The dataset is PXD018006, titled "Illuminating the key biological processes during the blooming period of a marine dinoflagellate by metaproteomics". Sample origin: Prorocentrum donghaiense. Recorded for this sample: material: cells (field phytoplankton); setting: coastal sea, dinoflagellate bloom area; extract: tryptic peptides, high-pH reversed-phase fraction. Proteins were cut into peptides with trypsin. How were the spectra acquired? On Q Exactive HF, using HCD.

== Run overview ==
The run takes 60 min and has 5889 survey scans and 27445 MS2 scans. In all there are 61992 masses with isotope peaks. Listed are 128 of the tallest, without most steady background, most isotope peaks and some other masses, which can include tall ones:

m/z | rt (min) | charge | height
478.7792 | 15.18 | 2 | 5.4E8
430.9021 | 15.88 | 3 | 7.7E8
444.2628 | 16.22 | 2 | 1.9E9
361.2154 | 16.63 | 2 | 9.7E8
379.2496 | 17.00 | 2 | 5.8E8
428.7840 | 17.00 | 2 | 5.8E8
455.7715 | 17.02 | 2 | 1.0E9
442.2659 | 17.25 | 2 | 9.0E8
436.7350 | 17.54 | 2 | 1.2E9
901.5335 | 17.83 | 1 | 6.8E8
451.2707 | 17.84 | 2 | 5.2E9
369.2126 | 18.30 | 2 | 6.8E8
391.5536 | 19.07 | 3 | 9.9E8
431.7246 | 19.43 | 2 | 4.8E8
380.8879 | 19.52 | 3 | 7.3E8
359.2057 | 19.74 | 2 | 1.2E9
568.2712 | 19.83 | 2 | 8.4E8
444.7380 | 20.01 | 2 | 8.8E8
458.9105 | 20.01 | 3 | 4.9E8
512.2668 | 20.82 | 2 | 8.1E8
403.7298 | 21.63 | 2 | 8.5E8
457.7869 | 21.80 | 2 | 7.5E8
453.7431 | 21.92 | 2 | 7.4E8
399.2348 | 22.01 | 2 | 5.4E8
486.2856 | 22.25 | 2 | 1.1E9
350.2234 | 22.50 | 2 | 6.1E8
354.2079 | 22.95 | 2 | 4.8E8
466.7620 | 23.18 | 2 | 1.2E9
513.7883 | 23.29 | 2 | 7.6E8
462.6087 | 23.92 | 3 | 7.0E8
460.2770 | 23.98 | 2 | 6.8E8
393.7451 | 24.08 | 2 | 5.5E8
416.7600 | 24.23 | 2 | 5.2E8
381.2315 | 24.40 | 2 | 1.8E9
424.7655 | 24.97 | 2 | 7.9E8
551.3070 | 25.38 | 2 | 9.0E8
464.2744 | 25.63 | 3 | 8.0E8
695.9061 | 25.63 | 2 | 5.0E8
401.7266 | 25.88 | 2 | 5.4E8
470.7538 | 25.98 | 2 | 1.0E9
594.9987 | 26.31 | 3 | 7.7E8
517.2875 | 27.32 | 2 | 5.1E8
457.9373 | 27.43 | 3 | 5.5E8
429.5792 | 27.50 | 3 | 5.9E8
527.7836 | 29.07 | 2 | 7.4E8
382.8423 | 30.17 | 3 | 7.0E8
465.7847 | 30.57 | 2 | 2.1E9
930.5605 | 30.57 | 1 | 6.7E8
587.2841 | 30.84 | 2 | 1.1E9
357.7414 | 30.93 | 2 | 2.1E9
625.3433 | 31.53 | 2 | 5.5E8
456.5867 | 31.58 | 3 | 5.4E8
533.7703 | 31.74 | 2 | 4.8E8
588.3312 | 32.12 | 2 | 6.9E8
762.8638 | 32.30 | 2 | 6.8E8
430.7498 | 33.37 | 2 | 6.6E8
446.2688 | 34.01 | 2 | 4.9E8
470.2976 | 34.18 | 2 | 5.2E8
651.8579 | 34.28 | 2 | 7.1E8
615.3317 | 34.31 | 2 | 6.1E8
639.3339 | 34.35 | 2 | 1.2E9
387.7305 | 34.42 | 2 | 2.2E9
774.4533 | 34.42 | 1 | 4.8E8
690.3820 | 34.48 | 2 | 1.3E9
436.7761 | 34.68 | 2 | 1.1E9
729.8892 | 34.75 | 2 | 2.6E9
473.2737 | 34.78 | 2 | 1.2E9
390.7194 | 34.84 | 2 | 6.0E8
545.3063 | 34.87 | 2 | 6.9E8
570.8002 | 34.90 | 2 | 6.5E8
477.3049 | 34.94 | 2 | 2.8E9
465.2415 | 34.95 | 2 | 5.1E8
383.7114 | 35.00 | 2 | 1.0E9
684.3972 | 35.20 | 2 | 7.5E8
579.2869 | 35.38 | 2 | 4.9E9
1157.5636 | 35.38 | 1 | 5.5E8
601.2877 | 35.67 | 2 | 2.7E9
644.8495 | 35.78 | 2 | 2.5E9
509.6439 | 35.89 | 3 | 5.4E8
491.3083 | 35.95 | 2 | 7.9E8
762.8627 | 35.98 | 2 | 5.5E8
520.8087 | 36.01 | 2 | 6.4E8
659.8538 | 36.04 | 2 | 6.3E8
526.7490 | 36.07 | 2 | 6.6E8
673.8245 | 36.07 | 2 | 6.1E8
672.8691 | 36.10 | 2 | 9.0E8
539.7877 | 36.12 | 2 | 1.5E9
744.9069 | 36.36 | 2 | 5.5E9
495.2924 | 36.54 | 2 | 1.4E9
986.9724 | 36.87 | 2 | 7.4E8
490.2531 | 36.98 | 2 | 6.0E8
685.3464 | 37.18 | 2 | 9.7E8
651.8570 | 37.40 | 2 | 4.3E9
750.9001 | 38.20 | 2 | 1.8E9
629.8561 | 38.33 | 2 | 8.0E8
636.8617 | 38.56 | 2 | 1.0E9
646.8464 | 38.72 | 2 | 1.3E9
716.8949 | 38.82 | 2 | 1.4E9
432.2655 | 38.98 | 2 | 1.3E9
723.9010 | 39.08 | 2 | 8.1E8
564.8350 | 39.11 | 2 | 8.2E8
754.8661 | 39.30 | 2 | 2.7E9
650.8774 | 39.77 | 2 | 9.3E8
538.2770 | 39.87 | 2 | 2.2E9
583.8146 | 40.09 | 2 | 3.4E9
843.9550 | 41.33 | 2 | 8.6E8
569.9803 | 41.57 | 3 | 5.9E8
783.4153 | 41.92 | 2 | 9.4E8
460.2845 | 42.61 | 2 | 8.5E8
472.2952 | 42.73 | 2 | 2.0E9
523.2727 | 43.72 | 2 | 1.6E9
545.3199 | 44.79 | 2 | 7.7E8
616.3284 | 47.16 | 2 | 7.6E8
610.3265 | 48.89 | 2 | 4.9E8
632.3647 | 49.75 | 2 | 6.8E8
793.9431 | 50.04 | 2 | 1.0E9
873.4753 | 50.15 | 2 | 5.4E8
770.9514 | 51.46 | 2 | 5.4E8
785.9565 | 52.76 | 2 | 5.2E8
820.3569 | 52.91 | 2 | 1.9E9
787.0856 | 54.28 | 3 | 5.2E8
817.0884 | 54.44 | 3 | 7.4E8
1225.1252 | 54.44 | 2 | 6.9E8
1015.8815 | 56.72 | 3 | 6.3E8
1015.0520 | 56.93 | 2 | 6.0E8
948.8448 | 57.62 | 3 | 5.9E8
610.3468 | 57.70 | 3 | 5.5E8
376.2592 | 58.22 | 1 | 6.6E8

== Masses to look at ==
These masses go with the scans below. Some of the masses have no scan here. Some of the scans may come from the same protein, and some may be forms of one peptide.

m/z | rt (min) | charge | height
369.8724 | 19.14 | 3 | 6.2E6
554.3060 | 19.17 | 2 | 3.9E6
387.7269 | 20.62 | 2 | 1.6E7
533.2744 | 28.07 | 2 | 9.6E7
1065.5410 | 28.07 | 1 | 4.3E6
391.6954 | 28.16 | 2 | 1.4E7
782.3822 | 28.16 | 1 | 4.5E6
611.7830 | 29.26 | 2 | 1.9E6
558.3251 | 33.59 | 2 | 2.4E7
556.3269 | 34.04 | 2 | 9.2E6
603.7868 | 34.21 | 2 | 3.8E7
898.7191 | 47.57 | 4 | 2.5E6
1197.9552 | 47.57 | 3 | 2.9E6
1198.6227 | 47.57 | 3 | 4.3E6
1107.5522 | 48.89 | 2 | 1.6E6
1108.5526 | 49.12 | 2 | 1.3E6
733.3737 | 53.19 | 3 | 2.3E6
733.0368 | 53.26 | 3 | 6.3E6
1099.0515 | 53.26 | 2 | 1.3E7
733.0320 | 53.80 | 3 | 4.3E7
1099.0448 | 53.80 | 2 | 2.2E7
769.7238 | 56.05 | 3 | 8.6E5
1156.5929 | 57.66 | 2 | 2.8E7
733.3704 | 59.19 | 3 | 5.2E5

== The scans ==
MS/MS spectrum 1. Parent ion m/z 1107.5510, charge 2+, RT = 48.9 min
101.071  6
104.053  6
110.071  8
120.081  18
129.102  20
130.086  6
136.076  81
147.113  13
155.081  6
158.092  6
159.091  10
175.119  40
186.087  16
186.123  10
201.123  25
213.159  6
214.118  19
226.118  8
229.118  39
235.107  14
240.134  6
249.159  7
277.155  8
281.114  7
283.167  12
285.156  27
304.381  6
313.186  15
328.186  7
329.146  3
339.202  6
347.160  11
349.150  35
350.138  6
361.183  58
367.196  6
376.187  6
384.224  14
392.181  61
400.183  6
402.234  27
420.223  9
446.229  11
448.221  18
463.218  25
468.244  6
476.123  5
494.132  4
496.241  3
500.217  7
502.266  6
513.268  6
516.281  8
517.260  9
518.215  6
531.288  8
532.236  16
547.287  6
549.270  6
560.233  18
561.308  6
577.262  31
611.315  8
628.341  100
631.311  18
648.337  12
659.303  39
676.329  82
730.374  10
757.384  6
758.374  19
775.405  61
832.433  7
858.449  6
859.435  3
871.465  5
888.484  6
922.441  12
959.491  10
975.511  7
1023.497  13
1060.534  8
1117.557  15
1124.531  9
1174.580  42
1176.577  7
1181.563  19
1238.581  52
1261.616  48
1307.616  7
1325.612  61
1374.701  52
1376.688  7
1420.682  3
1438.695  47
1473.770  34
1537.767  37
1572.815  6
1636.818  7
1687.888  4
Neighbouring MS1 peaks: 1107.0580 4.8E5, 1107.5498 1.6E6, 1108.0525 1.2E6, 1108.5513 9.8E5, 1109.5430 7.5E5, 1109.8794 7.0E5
Possible identities:
- DLYANVVLSGGTTM[Oxidation]FPGIGER picked at isotope +1, probability 99%
Labelled peaks:
immonium M 104.053
immonium F 120.081
immonium Y 136.076
int(PG) 155.081
y1-NH3 158.092
y1 175.119
int(AN) 186.087
int(NV-CO) 186.123
a2 201.123
int(VL) 213.159
int(NV) 214.118
b2 229.118
int(YA) 235.107
int(LY-CO) 249.159
int(LY) 277.155
int(ANV) 285.156
int(NVV) 313.186
int(YAN) 349.150
int(TTM[Oxidation]) 350.138
y3 361.183
int(ANVV) 384.224
b3 392.181
int(YANV) 448.221
b4 463.218
y5 531.288
b5-NH3 560.233
b5 577.262
y6-NH3 611.315
y6 628.341
a6 648.337
b6-NH3 659.303
b6 676.329
b7-H2O 757.384
b7-NH3 758.374
b7 775.405
y8-CH4SO 858.449
b8 888.484
y8 922.441
y9-CH4SO 959.491
b9 975.511
y9 1023.497
y10-CH4SO 1060.534
y11-CH4SO 1117.557
y10 1124.531
y12-CH4SO 1174.580
y11 1181.563
y12 1238.581
y13-CH4SO 1261.616
y13-H2O 1307.616
y13 1325.612
y14-CH4SO 1374.701
b14-H2O 1420.682
b14 1438.695
y15-CH4SO 1473.770
y15 1537.767
y16 1636.818

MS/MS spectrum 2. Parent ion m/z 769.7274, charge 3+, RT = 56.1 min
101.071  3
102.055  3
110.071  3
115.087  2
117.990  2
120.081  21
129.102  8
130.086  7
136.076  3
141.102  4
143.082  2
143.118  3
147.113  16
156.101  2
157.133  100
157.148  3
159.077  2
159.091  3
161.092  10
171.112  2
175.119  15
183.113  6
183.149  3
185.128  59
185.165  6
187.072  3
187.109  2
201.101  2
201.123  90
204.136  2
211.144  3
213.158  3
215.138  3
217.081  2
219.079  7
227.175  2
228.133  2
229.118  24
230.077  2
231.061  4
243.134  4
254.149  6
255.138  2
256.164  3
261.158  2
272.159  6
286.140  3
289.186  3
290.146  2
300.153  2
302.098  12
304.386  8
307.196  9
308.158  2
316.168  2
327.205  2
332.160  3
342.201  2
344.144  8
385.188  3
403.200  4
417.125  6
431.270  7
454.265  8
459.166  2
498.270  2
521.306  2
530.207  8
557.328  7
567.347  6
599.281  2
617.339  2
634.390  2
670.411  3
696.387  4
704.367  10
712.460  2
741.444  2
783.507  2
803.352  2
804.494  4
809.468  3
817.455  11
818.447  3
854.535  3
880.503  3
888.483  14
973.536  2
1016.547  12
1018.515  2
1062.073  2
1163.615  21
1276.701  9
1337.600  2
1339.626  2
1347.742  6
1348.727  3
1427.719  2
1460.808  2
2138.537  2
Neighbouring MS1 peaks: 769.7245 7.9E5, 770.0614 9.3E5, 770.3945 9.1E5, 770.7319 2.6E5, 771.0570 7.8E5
Possible identities:
- DLDDAVSMLALFQALSADQKR, probability 99%
Labelled peaks:
immonium Q 101.071
immonium F 120.081
y1 175.119
a2 201.123
b2 229.118
int(ALS-H2O) 254.149
int(ALS) 272.159
int(DAV) 286.140
int(DDA) 302.098
int(MLA) 316.168
b3 344.144
int(SMLA) 403.200
y3 431.270
b4 459.166
b5 530.207
y5 617.339
y6 704.367
y7 817.455
y8 888.483
y9 1016.547
y10 1163.615
y11 1276.701
y12 1347.742
y13 1460.808

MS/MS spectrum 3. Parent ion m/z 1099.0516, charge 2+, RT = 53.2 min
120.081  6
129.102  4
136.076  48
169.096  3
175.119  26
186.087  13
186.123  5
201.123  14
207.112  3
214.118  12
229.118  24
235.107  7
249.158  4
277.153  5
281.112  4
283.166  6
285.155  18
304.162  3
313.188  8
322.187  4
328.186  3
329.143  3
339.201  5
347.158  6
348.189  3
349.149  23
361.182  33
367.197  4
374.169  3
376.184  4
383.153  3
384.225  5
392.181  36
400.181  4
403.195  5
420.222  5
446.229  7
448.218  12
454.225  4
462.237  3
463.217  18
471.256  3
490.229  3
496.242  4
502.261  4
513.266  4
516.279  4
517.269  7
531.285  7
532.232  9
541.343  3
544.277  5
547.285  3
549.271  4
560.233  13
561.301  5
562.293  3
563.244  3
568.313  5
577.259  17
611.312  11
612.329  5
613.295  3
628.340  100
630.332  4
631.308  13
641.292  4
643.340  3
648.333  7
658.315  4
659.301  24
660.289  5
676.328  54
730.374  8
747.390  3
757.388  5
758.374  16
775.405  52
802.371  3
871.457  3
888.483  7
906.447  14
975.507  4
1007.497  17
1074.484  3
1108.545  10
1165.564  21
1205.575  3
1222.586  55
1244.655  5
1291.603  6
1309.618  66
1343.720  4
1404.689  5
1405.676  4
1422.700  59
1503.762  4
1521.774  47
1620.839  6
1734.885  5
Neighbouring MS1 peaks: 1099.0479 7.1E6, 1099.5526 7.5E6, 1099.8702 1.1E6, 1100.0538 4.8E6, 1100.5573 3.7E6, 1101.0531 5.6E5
Possible identities:
- DLYANVVLSGGTTMFPGIGER, probability 99%
Labelled peaks:
immonium F 120.081
immonium Y 136.076
y1 175.119
int(AN) 186.087
int(NV-CO) 186.123
a2 201.123
int(YA-CO) 207.112
int(NV) 214.118
b2 229.118
int(YA) 235.107
int(LY-CO) 249.158
int(LY) 277.153
int(ANV) 285.155
y2 304.162
int(NVV) 313.188
int(LYA) 348.189
int(YAN) 349.149
y3 361.182
b3-H2O 374.169
int(ANVV) 384.225
b3 392.181
int(YANV) 448.218
int(PGIGE) 454.225
int(LYAN) 462.237
b4 463.217
y5 531.285
b5-NH3 560.233
b5 577.259
y6-NH3 611.312
y6 628.340
a6 648.333
b6-H2O 658.315
b6-NH3 659.301
b6 676.328
b7-H2O 757.388
b7-NH3 758.374
b8-NH3 871.457
b8 888.483
y8 906.447
b9 975.507
y9 1007.497
y10 1108.545
y11 1165.564
y12 1222.586
y13-H2O 1291.603
y13 1309.618
b14-H2O 1404.689
b14-NH3 1405.676
b14 1422.700
y15-H2O 1503.762
y15 1521.774
y16 1620.839
y17 1734.885

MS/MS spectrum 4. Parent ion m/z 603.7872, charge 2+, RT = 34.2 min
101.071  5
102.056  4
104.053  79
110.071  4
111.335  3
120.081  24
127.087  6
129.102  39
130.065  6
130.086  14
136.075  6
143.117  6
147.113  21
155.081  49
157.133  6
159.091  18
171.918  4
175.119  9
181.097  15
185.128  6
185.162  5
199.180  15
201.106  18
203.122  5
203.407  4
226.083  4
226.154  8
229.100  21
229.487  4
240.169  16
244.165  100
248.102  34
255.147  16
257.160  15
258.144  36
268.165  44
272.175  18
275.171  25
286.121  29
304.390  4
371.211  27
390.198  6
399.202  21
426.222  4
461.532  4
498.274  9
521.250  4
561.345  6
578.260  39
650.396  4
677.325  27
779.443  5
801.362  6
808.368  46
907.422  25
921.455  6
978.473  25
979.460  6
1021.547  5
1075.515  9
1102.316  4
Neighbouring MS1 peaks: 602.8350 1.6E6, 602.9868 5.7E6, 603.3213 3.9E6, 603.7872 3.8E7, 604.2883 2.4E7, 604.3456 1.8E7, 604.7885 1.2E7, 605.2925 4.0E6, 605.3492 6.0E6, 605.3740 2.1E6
Possible identities:
- MPGIMVGMDQK, probability 99%
Labelled peaks:
immonium Q 101.071
immonium M 104.053
int(PG-CO) 127.087
y1-H2O 129.102
y1-NH3 130.086
y1 147.113
int(PG) 155.081
a2 201.106
b2 229.100
y2-H2O 257.160
y2-NH3 258.144
int(PGI) 268.165
y2 275.171
b3 286.121
a4 371.211
y3 390.198
b4 399.202
int(PGIMV) 498.274
y5 578.260
y6 677.325
y7 808.368
y8 921.455
y9 978.473
y10 1075.515

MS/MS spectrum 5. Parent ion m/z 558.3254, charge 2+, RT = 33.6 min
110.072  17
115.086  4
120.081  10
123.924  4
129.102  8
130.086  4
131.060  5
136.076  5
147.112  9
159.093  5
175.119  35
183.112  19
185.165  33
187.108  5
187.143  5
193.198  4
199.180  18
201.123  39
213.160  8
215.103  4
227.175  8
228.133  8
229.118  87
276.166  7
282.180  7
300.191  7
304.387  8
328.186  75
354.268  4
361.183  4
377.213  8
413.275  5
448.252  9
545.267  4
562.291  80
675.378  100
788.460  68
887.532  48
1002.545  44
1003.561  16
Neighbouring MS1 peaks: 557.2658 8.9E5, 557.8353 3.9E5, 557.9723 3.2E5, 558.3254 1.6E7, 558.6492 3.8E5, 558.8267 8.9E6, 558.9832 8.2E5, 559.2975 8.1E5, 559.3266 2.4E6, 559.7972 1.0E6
Possible identities:
- IDVLLNATTR, probability 99%
Labelled peaks:
y1 175.119
int(VL-CO) 185.165
int(DV-CO) 187.108
int(LL-CO) 199.180
a2 201.123
int(VL) 213.160
int(DV) 215.103
int(LL) 227.175
int(LN) 228.133
b2 229.118
y2 276.166
a3 300.191
b3 328.186
y3 377.213
y4 448.252
y5-NH3 545.267
y5 562.291
y6 675.378
y7 788.460
y8 887.532

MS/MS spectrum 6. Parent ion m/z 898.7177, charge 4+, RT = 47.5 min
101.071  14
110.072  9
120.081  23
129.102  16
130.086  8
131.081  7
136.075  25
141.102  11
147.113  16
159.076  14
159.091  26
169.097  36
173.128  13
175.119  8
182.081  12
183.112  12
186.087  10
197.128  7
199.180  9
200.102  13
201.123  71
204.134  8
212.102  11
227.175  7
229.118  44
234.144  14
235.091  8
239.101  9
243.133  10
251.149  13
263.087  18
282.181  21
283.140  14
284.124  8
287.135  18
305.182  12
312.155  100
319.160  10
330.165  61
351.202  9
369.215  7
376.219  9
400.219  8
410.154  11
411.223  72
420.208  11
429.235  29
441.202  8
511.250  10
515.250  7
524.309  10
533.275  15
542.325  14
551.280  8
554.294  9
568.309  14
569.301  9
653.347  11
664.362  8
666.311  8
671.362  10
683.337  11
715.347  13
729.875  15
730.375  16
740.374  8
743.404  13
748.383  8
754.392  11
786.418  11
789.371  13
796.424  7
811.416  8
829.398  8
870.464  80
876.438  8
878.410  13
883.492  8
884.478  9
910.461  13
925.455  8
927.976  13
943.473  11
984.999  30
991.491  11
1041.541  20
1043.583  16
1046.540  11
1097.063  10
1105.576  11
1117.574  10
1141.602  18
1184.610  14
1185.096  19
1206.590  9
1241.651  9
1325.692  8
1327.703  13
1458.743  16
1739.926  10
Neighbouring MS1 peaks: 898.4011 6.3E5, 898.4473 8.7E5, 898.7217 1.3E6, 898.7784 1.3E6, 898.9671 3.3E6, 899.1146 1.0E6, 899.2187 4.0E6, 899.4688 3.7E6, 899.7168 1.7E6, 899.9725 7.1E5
Possible identities:
- DLTVLESANPALSAQLNDPAIMSVNQRPAGAAAASK, probability 99%
Labelled peaks:
immonium Q 101.071
y1-H2O 129.102
y1-NH3 130.086
int(SA-CO) 131.081
int(PA-CO) 141.102
y1 147.113
int(SA) 159.076
int(PA) 169.097
int(AN) 186.087
int(AQ) 200.102
a2 201.123
int(NP) 212.102
b2 229.118
y2 234.144
int(LE) 243.133
int(PAL) 282.181
int(ANP) 283.140
int(DPA) 284.124
int(SAQ) 287.135
y3 305.182
b3-H2O 312.155
b3 330.165
int(PALS) 369.215
y4 376.219
int(LSAQ) 400.219
b4-H2O 411.223
b4 429.235
b5-H2O 524.309
int(PALSAQ) 568.309
b6-H2O 653.347
y14(2+) 664.362
b6 671.362
y15(2+) 729.875
y15(2+) isotope 730.375
b7-H2O 740.374
y9 743.404
y16(2+) 786.418
b8-H2O 811.416
y18(2+) 870.464
b9-H2O 925.455
y19(2+) 927.976
b9 943.473
y20(2+) 984.999
y21(2+) 1041.541
y22-NH3(2+) 1097.063
y22(2+) 1105.576
y12 1141.602
y24(2+) 1184.610
y14 1327.703
y15 1458.743
y18 1739.926

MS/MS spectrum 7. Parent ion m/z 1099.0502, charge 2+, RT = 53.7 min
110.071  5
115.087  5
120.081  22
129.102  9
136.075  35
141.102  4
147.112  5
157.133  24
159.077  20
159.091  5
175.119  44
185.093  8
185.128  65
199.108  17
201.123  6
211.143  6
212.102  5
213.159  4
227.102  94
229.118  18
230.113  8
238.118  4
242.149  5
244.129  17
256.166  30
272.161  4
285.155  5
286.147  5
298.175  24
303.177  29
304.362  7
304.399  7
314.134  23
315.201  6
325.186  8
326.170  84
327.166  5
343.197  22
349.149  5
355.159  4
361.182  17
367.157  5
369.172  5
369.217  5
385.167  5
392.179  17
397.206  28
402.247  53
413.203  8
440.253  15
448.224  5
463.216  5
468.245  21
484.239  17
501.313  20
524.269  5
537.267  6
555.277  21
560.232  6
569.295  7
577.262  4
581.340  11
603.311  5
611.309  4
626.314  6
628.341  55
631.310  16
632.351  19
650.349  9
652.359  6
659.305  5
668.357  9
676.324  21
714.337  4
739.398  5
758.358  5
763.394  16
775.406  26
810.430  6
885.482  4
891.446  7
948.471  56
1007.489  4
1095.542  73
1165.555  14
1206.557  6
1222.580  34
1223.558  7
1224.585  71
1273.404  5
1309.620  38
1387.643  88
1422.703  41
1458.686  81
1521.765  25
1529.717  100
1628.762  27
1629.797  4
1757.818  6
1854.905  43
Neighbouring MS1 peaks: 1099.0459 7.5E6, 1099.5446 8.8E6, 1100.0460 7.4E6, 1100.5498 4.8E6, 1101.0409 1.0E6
The same precursor as scan 3. Shared peaks include scan 3's y1, y3, y6, y9, y11, y12, y13 and y15.
Possible identities:
- DLYANVVLSGGTTMFPGIGER, probability 99%
Labelled peaks:
immonium F 120.081
immonium Y 136.075
y1 175.119
a2 201.123
b2 229.118
int(ANV) 285.155
y2-H2O 286.147
int(PGIG) 325.186
int(YAN) 349.149
y3 361.182
b3 392.179
b4 463.216
b5-NH3 560.232
b5 577.262
y6-NH3 611.309
y6 628.341
b6-NH3 659.305
b6 676.324
b7-NH3 758.358
b7 775.406
y9 1007.489
y11 1165.555
y12 1222.580
y13 1309.620
b14 1422.703
y15 1521.765

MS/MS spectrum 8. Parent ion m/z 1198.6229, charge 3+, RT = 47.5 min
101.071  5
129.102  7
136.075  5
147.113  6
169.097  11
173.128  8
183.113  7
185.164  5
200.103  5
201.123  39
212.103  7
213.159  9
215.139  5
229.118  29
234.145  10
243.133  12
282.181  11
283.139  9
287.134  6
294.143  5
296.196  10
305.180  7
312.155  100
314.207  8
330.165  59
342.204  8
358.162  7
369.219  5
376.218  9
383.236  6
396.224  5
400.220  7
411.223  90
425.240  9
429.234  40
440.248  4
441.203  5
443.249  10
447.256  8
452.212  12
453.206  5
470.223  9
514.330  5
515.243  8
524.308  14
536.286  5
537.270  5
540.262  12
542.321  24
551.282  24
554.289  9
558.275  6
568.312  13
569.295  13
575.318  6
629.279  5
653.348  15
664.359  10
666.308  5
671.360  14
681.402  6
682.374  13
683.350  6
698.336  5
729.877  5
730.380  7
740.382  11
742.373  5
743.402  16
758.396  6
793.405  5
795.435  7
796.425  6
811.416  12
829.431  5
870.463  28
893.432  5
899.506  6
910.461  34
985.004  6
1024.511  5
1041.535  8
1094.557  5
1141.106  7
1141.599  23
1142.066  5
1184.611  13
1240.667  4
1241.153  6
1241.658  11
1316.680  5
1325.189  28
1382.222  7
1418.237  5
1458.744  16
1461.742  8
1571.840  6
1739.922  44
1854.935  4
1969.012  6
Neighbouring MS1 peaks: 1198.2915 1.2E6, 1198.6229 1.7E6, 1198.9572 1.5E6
Possible identities:
- DLTVLESANPALSAQLNDPAIMSVNQRPAGAAAASK picked at isotope +2, probability 90%
- DLTVLESAN[Deamidated]PALSAQLNDPAIMSVNQRPAGAAAASK picked at isotope +1, probability 5%
Labelled peaks for the leading candidate:
immonium Q 101.071
y1-H2O 129.102
y1 147.113
int(PA) 169.097
int(VL-CO) 185.164
int(AQ) 200.103
a2 201.123
int(NP) 212.103
int(VL) 213.159
int(LT) 215.139
b2 229.118
y2 234.145
int(LE) 243.133
int(PAL) 282.181
int(ANP) 283.139
int(SAQ) 287.134
int(LTV-H2O) 296.196
y3 305.180
b3-H2O 312.155
int(LTV) 314.207
b3 330.165
int(VLE) 342.204
y4 376.218
int(NPAL) 396.224
int(LSAQ) 400.220
b4-H2O 411.223
b4 429.234
int(PALSA) 440.248
int(TVLE) 443.249
y5 447.256
b5-H2O 524.308
b5 542.321
int(PALSAQ) 568.312
y7 575.318
b6-H2O 653.348
y14(2+) 664.359
b6 671.360
y15(2+) 729.877
y15(2+) isotope 730.380
b7-H2O 740.382
y9 743.402
b7 758.396
b8-H2O 811.416
b8 829.431
y18(2+) 870.463
y10 899.506
y20(2+) 985.004
y21(2+) 1041.535
b11-NH3 1094.557
y23(2+) 1141.106
y12 1141.599
y24(2+) 1184.611
y13 1240.667
y25(2+) 1241.153
y25(2+) isotope 1241.658
y27-NH3(2+) 1316.680
y27(2+) 1325.189
y28(2+) 1382.222
y15 1458.744
y16 1571.840
y18 1739.922
y19 1854.935
y20 1969.012

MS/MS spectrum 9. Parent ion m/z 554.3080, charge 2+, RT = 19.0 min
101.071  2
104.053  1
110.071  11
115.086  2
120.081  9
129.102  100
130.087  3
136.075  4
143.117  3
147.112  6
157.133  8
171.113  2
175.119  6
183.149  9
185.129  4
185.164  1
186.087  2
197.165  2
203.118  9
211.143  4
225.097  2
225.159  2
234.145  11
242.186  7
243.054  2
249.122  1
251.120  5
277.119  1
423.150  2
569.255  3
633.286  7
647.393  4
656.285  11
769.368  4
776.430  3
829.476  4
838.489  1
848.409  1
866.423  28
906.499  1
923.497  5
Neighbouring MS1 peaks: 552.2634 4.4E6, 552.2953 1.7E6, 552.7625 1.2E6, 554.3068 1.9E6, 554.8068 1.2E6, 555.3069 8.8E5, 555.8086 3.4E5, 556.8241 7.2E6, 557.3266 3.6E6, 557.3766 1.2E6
Possible identities:
- LKPLSGYDSK, probability 99%
Labelled peaks:
y1-H2O 129.102
y1-NH3 130.087
immonium Y 136.075
y1 147.112
b2-NH3 225.159
y2 234.145
b2 242.186
int(SGYD) 423.150
y5 569.255
int(PLSGYD) 633.286
y6 656.285
y7 769.368
y8-H2O 848.409
y8 866.423

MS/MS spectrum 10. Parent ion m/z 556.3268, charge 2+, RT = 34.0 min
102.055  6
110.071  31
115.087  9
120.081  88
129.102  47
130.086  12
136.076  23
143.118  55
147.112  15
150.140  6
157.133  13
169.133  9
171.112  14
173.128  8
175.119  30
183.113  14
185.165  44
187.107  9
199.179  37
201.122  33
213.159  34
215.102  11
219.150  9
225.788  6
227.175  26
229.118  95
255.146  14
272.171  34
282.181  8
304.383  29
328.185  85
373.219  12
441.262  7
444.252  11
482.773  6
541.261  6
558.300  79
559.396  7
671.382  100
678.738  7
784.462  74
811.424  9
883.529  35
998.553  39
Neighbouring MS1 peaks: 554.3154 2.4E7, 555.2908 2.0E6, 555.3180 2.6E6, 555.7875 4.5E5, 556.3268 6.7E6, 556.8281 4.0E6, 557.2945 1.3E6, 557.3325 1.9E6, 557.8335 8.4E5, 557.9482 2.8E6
Possible identities:
- IDVLLNATPR, probability 99%
Labelled peaks:
y1 175.119
int(VL-CO) 185.165
int(DV-CO) 187.107
int(LL-CO) 199.179
a2 201.122
int(VL) 213.159
int(DV) 215.102
int(LL) 227.175
b2 229.118
y2-NH3 255.146
y2 272.171
b3 328.185
y3 373.219
y4 444.252
y5 558.300
y6 671.382
y7 784.462
y8 883.529
y9 998.553

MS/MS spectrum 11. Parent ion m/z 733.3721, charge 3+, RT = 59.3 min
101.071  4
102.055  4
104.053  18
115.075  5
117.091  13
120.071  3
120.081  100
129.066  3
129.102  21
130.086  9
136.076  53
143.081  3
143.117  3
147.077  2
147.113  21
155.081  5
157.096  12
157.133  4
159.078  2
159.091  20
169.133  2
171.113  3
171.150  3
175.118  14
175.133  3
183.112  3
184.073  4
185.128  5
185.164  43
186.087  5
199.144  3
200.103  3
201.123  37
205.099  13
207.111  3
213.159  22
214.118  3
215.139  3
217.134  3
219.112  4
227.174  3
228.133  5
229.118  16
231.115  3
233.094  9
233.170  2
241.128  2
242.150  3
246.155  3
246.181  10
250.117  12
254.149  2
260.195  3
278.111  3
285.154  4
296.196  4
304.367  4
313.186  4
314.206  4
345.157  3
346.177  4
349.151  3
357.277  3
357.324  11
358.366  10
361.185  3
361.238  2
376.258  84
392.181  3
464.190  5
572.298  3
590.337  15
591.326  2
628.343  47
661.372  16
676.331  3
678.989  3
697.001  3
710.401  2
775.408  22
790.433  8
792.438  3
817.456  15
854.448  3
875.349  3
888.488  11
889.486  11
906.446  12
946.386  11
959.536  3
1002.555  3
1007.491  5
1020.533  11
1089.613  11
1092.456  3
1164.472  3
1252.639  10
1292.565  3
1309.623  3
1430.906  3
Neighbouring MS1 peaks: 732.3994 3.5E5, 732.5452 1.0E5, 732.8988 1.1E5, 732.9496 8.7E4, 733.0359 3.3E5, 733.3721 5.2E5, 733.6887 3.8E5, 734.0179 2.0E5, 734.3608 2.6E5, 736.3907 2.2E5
Possible identities:
- DLYANVVLSGGTTMFPGIGER picked at isotope +1, probability 99%
Labelled peaks:
immonium E 102.055
immonium M 104.053
immonium F 120.081
immonium Y 136.076
y1 175.118
a2 201.123
int(GIG) 228.133
b2 229.118
int(ANV) 285.154
int(NVV) 313.186
int(YAN) 349.151
y3 361.185
b3 392.181
y6 628.343
b6 676.331
b7 775.408
b8 888.488
b8 isotope 889.486
y8 906.446
y9 1007.491
y13 1309.623

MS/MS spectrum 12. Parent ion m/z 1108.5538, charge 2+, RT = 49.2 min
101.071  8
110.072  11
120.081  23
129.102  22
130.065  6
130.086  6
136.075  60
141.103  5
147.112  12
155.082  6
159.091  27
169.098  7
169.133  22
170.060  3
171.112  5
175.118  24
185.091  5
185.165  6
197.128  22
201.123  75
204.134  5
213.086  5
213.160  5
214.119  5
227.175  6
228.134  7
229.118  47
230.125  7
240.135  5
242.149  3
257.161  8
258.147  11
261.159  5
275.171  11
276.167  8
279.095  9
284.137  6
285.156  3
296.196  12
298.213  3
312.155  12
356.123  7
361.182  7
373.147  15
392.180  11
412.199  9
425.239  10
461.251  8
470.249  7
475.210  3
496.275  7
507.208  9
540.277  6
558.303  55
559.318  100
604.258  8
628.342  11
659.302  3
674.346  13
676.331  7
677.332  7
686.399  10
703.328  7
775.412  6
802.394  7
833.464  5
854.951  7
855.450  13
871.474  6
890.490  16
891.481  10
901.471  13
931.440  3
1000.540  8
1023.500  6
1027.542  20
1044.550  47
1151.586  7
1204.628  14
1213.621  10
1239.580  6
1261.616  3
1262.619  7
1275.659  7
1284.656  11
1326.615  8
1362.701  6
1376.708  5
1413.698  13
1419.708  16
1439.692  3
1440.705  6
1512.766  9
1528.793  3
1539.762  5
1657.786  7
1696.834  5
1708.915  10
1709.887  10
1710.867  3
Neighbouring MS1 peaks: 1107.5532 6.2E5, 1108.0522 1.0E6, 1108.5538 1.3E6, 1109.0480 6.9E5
Possible identities:
- DLYANVVLSGGTTM[Oxidation]FPGIGER picked at isotope +3, probability 35%
- something else, probability 65%
Labelled peaks:
immonium F 120.081
immonium Y 136.075
y1 175.118
a2 201.123
int(GIG) 228.134
b2 229.118
int(LSG-H2O) 240.135
int(LSG) 258.147
int(ANV) 285.156
y3 361.182
b3 392.180
y6 628.342
b6-NH3 659.302
b6 676.331
b6 isotope 677.332
y9 1023.500
y13-CH4SO 1261.616
y13-CH4SO isotope 1262.619

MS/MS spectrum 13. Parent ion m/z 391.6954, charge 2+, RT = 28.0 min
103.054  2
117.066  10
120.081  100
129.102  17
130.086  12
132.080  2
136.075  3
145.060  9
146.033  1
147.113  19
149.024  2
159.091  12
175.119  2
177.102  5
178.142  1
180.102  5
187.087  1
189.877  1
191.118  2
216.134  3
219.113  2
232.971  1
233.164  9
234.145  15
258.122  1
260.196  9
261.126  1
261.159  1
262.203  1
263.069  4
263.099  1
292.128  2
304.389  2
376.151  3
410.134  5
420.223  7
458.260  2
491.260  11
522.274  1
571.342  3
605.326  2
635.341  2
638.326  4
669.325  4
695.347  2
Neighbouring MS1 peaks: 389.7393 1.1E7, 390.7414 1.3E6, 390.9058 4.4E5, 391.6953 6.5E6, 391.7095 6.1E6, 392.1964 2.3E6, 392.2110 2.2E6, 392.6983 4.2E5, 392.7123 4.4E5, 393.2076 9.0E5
Possible identities:
- SGFAWSK, probability 99%
Labelled peaks:
a2 117.066
immonium F 120.081
y1-H2O 129.102
y1-NH3 130.086
b2 145.060
y1 147.113
immonium W 159.091
int(FA-CO) 191.118
y2-H2O 216.134
int(FA) 219.113
y2 234.145
int(AW) 258.122
b3 292.128
y3 420.223
y4 491.260
y5 638.326
y6 695.347

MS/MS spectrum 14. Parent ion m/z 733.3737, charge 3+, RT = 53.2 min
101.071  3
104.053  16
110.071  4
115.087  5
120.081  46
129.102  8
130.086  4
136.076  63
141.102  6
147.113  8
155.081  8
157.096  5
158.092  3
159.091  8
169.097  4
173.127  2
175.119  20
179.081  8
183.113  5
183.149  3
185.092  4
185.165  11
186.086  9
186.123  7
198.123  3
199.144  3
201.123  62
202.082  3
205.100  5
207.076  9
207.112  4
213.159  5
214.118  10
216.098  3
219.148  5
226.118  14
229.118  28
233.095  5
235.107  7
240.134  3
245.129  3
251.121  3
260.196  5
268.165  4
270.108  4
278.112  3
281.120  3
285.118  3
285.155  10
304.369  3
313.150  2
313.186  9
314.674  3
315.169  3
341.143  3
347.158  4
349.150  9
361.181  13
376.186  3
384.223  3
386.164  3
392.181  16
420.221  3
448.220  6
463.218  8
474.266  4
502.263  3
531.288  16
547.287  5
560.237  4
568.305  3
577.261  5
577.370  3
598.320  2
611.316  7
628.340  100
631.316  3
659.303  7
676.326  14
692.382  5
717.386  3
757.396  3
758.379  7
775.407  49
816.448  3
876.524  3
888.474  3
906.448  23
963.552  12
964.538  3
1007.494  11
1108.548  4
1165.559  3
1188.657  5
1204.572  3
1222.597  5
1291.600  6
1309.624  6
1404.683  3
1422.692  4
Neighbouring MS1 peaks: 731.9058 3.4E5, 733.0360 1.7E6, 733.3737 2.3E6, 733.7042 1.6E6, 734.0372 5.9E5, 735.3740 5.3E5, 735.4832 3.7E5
Possible identities:
- DLYANVVLSGGTTMFPGIGER picked at isotope +1, probability 99%
Labelled peaks:
immonium M 104.053
immonium F 120.081
immonium Y 136.076
int(PG) 155.081
y1-NH3 158.092
y1 175.119
int(VL-CO) 185.165
int(AN) 186.086
int(NV-CO) 186.123
int(VV) 199.144
a2 201.123
int(SGG) 202.082
int(TM-CO) 205.100
int(YA-CO) 207.112
int(VL) 213.159
int(NV) 214.118
int(GGT) 216.098
b2 229.118
int(TM) 233.095
int(YA) 235.107
int(FP) 245.129
int(PGI) 268.165
int(ANV) 285.155
int(NVV) 313.186
y6(2+) 314.674
int(YAN) 349.150
y3 361.181
int(ANVV) 384.223
b3 392.181
int(YANV) 448.220
b4 463.218
y4 474.266
y5 531.288
b5-NH3 560.237
b5 577.261
y6-NH3 611.316
y6 628.340
b6-NH3 659.303
b6 676.326
b8 888.474
y8 906.448
y9 1007.494
y10 1108.548
y11 1165.559
y12-H2O 1204.572
y12 1222.597
y13-H2O 1291.600
y13 1309.624
b14-H2O 1404.683
b14 1422.692

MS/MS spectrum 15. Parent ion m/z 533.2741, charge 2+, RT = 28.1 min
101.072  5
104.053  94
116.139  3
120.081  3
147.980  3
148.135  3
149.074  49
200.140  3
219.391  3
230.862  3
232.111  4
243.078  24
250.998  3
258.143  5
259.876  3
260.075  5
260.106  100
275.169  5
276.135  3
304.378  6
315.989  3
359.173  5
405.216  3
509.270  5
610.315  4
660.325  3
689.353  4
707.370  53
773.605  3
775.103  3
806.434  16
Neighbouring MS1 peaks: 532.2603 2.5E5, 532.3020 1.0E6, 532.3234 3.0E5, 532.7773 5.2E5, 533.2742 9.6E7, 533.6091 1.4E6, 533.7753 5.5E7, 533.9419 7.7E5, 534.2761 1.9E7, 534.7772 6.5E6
Possible identities:
- MQVPTSFQK, probability 99%
Labelled peaks:
immonium Q 101.072
immonium M 104.053
immonium F 120.081
a2 232.111
b2-NH3 243.078
y2-NH3 258.143
b2 260.106
y2 275.169
int(FQ) 276.135
b3 359.173
y3-NH3 405.216
y4 509.270
y5 610.315
y6-H2O 689.353
y6 707.370
y7 806.434

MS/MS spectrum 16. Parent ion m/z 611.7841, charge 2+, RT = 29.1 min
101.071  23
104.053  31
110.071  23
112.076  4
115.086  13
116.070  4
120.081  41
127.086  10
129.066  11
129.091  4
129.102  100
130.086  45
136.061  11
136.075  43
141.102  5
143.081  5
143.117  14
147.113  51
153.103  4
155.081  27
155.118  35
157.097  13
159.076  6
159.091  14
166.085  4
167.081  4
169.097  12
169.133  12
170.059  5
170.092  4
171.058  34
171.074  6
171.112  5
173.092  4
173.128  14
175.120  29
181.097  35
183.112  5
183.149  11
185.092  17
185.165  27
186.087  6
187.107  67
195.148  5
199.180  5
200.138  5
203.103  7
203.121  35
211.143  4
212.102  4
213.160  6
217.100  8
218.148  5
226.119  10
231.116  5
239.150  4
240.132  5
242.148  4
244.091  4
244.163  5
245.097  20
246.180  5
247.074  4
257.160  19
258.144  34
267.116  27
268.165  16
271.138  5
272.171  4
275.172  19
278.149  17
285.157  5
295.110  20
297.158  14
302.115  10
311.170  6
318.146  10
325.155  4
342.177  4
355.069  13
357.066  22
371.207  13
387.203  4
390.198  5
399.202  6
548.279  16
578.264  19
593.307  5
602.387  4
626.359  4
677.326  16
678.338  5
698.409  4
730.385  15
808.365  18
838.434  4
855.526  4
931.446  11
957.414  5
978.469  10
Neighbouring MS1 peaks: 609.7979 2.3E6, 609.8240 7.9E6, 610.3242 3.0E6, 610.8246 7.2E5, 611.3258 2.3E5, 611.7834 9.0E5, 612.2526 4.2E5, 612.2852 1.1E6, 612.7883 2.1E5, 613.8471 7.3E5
Relative to scan 4, the neutral mass is about 15.99 Da heavier. The peaks in common include that scan's y1, y2, y3, y5, y6, y7 and y9. Shifted by that mass: that scan's b2 to 245.097, b3 to 302.115.
Possible identities:
- M[Oxidation]PGIMVGMDQK, probability 95%
Labelled peaks:
immonium Q 101.071
immonium M 104.053
y1-H2O 129.102
y1-NH3 130.086
y1 147.113
b2-CH4SO 181.097
a2 217.100
b2 245.097
y2-H2O 257.160
y2-NH3 258.144
int(PGI) 268.165
y2 275.172
b3 302.115
y3 390.198
int(PGIM) 399.202
y5 578.264
y6 677.326
y7 808.365
y9 978.469

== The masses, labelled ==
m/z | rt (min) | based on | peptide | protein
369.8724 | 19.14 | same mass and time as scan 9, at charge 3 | LKPLSGYDSK | Lsm14-like N-terminal domain-containing protein (A0ABN9XU38)
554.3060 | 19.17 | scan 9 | LKPLSGYDSK | Lsm14-like N-terminal domain-containing protein (A0ABN9XU38)
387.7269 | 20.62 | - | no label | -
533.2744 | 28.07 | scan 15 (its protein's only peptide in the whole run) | MQVPTSFQK | CN hydrolase domain-containing protein (A0ABN9QE38) (rests on one peptide)
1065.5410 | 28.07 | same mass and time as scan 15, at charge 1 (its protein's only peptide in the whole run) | MQVPTSFQK | CN hydrolase domain-containing protein (A0ABN9QE38) (rests on one peptide)
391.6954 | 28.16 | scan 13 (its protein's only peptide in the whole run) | SGFAWSK | L-type lectin-like domain-containing protein (A0ABN9WQX0) (rests on one peptide)
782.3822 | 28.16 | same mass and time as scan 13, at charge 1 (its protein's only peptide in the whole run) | SGFAWSK | L-type lectin-like domain-containing protein (A0ABN9WQX0) (rests on one peptide)
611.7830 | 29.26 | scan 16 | M[Oxidation]PGIMVGMDQK | Actin (A0ABN9WKX6)
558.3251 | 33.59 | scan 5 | IDVLLNATTR | a variant or close relative of histidine kinase (A0ABN9XRG6)
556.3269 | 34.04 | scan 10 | IDVLLNATPR | histidine kinase (A0ABN9XRG6)
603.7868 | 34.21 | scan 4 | MPGIMVGMDQK | Actin (A0ABN9WKX6)
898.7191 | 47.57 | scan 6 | DLTVLESANPALSAQLNDPAIMSVNQRPAGAAAASK | Lsm14-like N-terminal domain-containing protein (A0ABN9XU38)
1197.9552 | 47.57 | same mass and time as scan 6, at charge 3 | DLTVLESANPALSAQLNDPAIMSVNQRPAGAAAASK | Lsm14-like N-terminal domain-containing protein (A0ABN9XU38)
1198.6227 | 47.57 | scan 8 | DLTVLESANPALSAQLNDPAIMSVNQRPAGAAAASK picked at isotope +2 | Lsm14-like N-terminal domain-containing protein (A0ABN9XU38)
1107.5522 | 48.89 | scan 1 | DLYANVVLSGGTTM[Oxidation]FPGIGER picked at isotope +1 | Actin (A0ABN9WKX6)
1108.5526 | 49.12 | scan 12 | DLYANVVLSGGTTM[Oxidation]FPGIGER picked at isotope +3 (only a guess) | Actin (A0ABN9WKX6), if the peptide is right
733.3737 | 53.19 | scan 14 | DLYANVVLSGGTTMFPGIGER picked at isotope +1 | Actin (A0ABN9WKX6)
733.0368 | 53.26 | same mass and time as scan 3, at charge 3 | DLYANVVLSGGTTMFPGIGER | Actin (A0ABN9WKX6)
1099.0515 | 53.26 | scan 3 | DLYANVVLSGGTTMFPGIGER | Actin (A0ABN9WKX6)
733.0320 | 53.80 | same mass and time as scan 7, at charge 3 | DLYANVVLSGGTTMFPGIGER | Actin (A0ABN9WKX6)
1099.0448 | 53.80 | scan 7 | DLYANVVLSGGTTMFPGIGER | Actin (A0ABN9WKX6)
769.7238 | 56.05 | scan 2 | DLDDAVSMLALFQALSADQKR | Pescadillo homolog (A0ABN9QCJ1)
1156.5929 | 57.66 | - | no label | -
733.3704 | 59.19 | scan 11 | DLYANVVLSGGTTMFPGIGER picked at isotope +1 | Actin (A0ABN9WKX6)

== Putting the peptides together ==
- Scans 1, 3, 4, 7, 11, 14 and 16: 2 peptides of Actin (PCOR1329_LOCUS68338, A0ABN9WKX6, Prorocentrum cordatum). These scans cover residues 72-82 and 324-344 of its 407 residues. Scan 12 may belong here too.
- Scans 5 and 10: 2 peptides of histidine kinase (PCOR1329_LOCUS78083, A0ABN9XRG6, Prorocentrum cordatum) or of its close relatives.
- Scans 6, 8 and 9: 2 peptides of Lsm14-like N-terminal domain-containing protein (PCOR1329_LOCUS79803, A0ABN9XU38, Prorocentrum cordatum). These scans cover residues 100-135 and 362-371 of its 382 residues.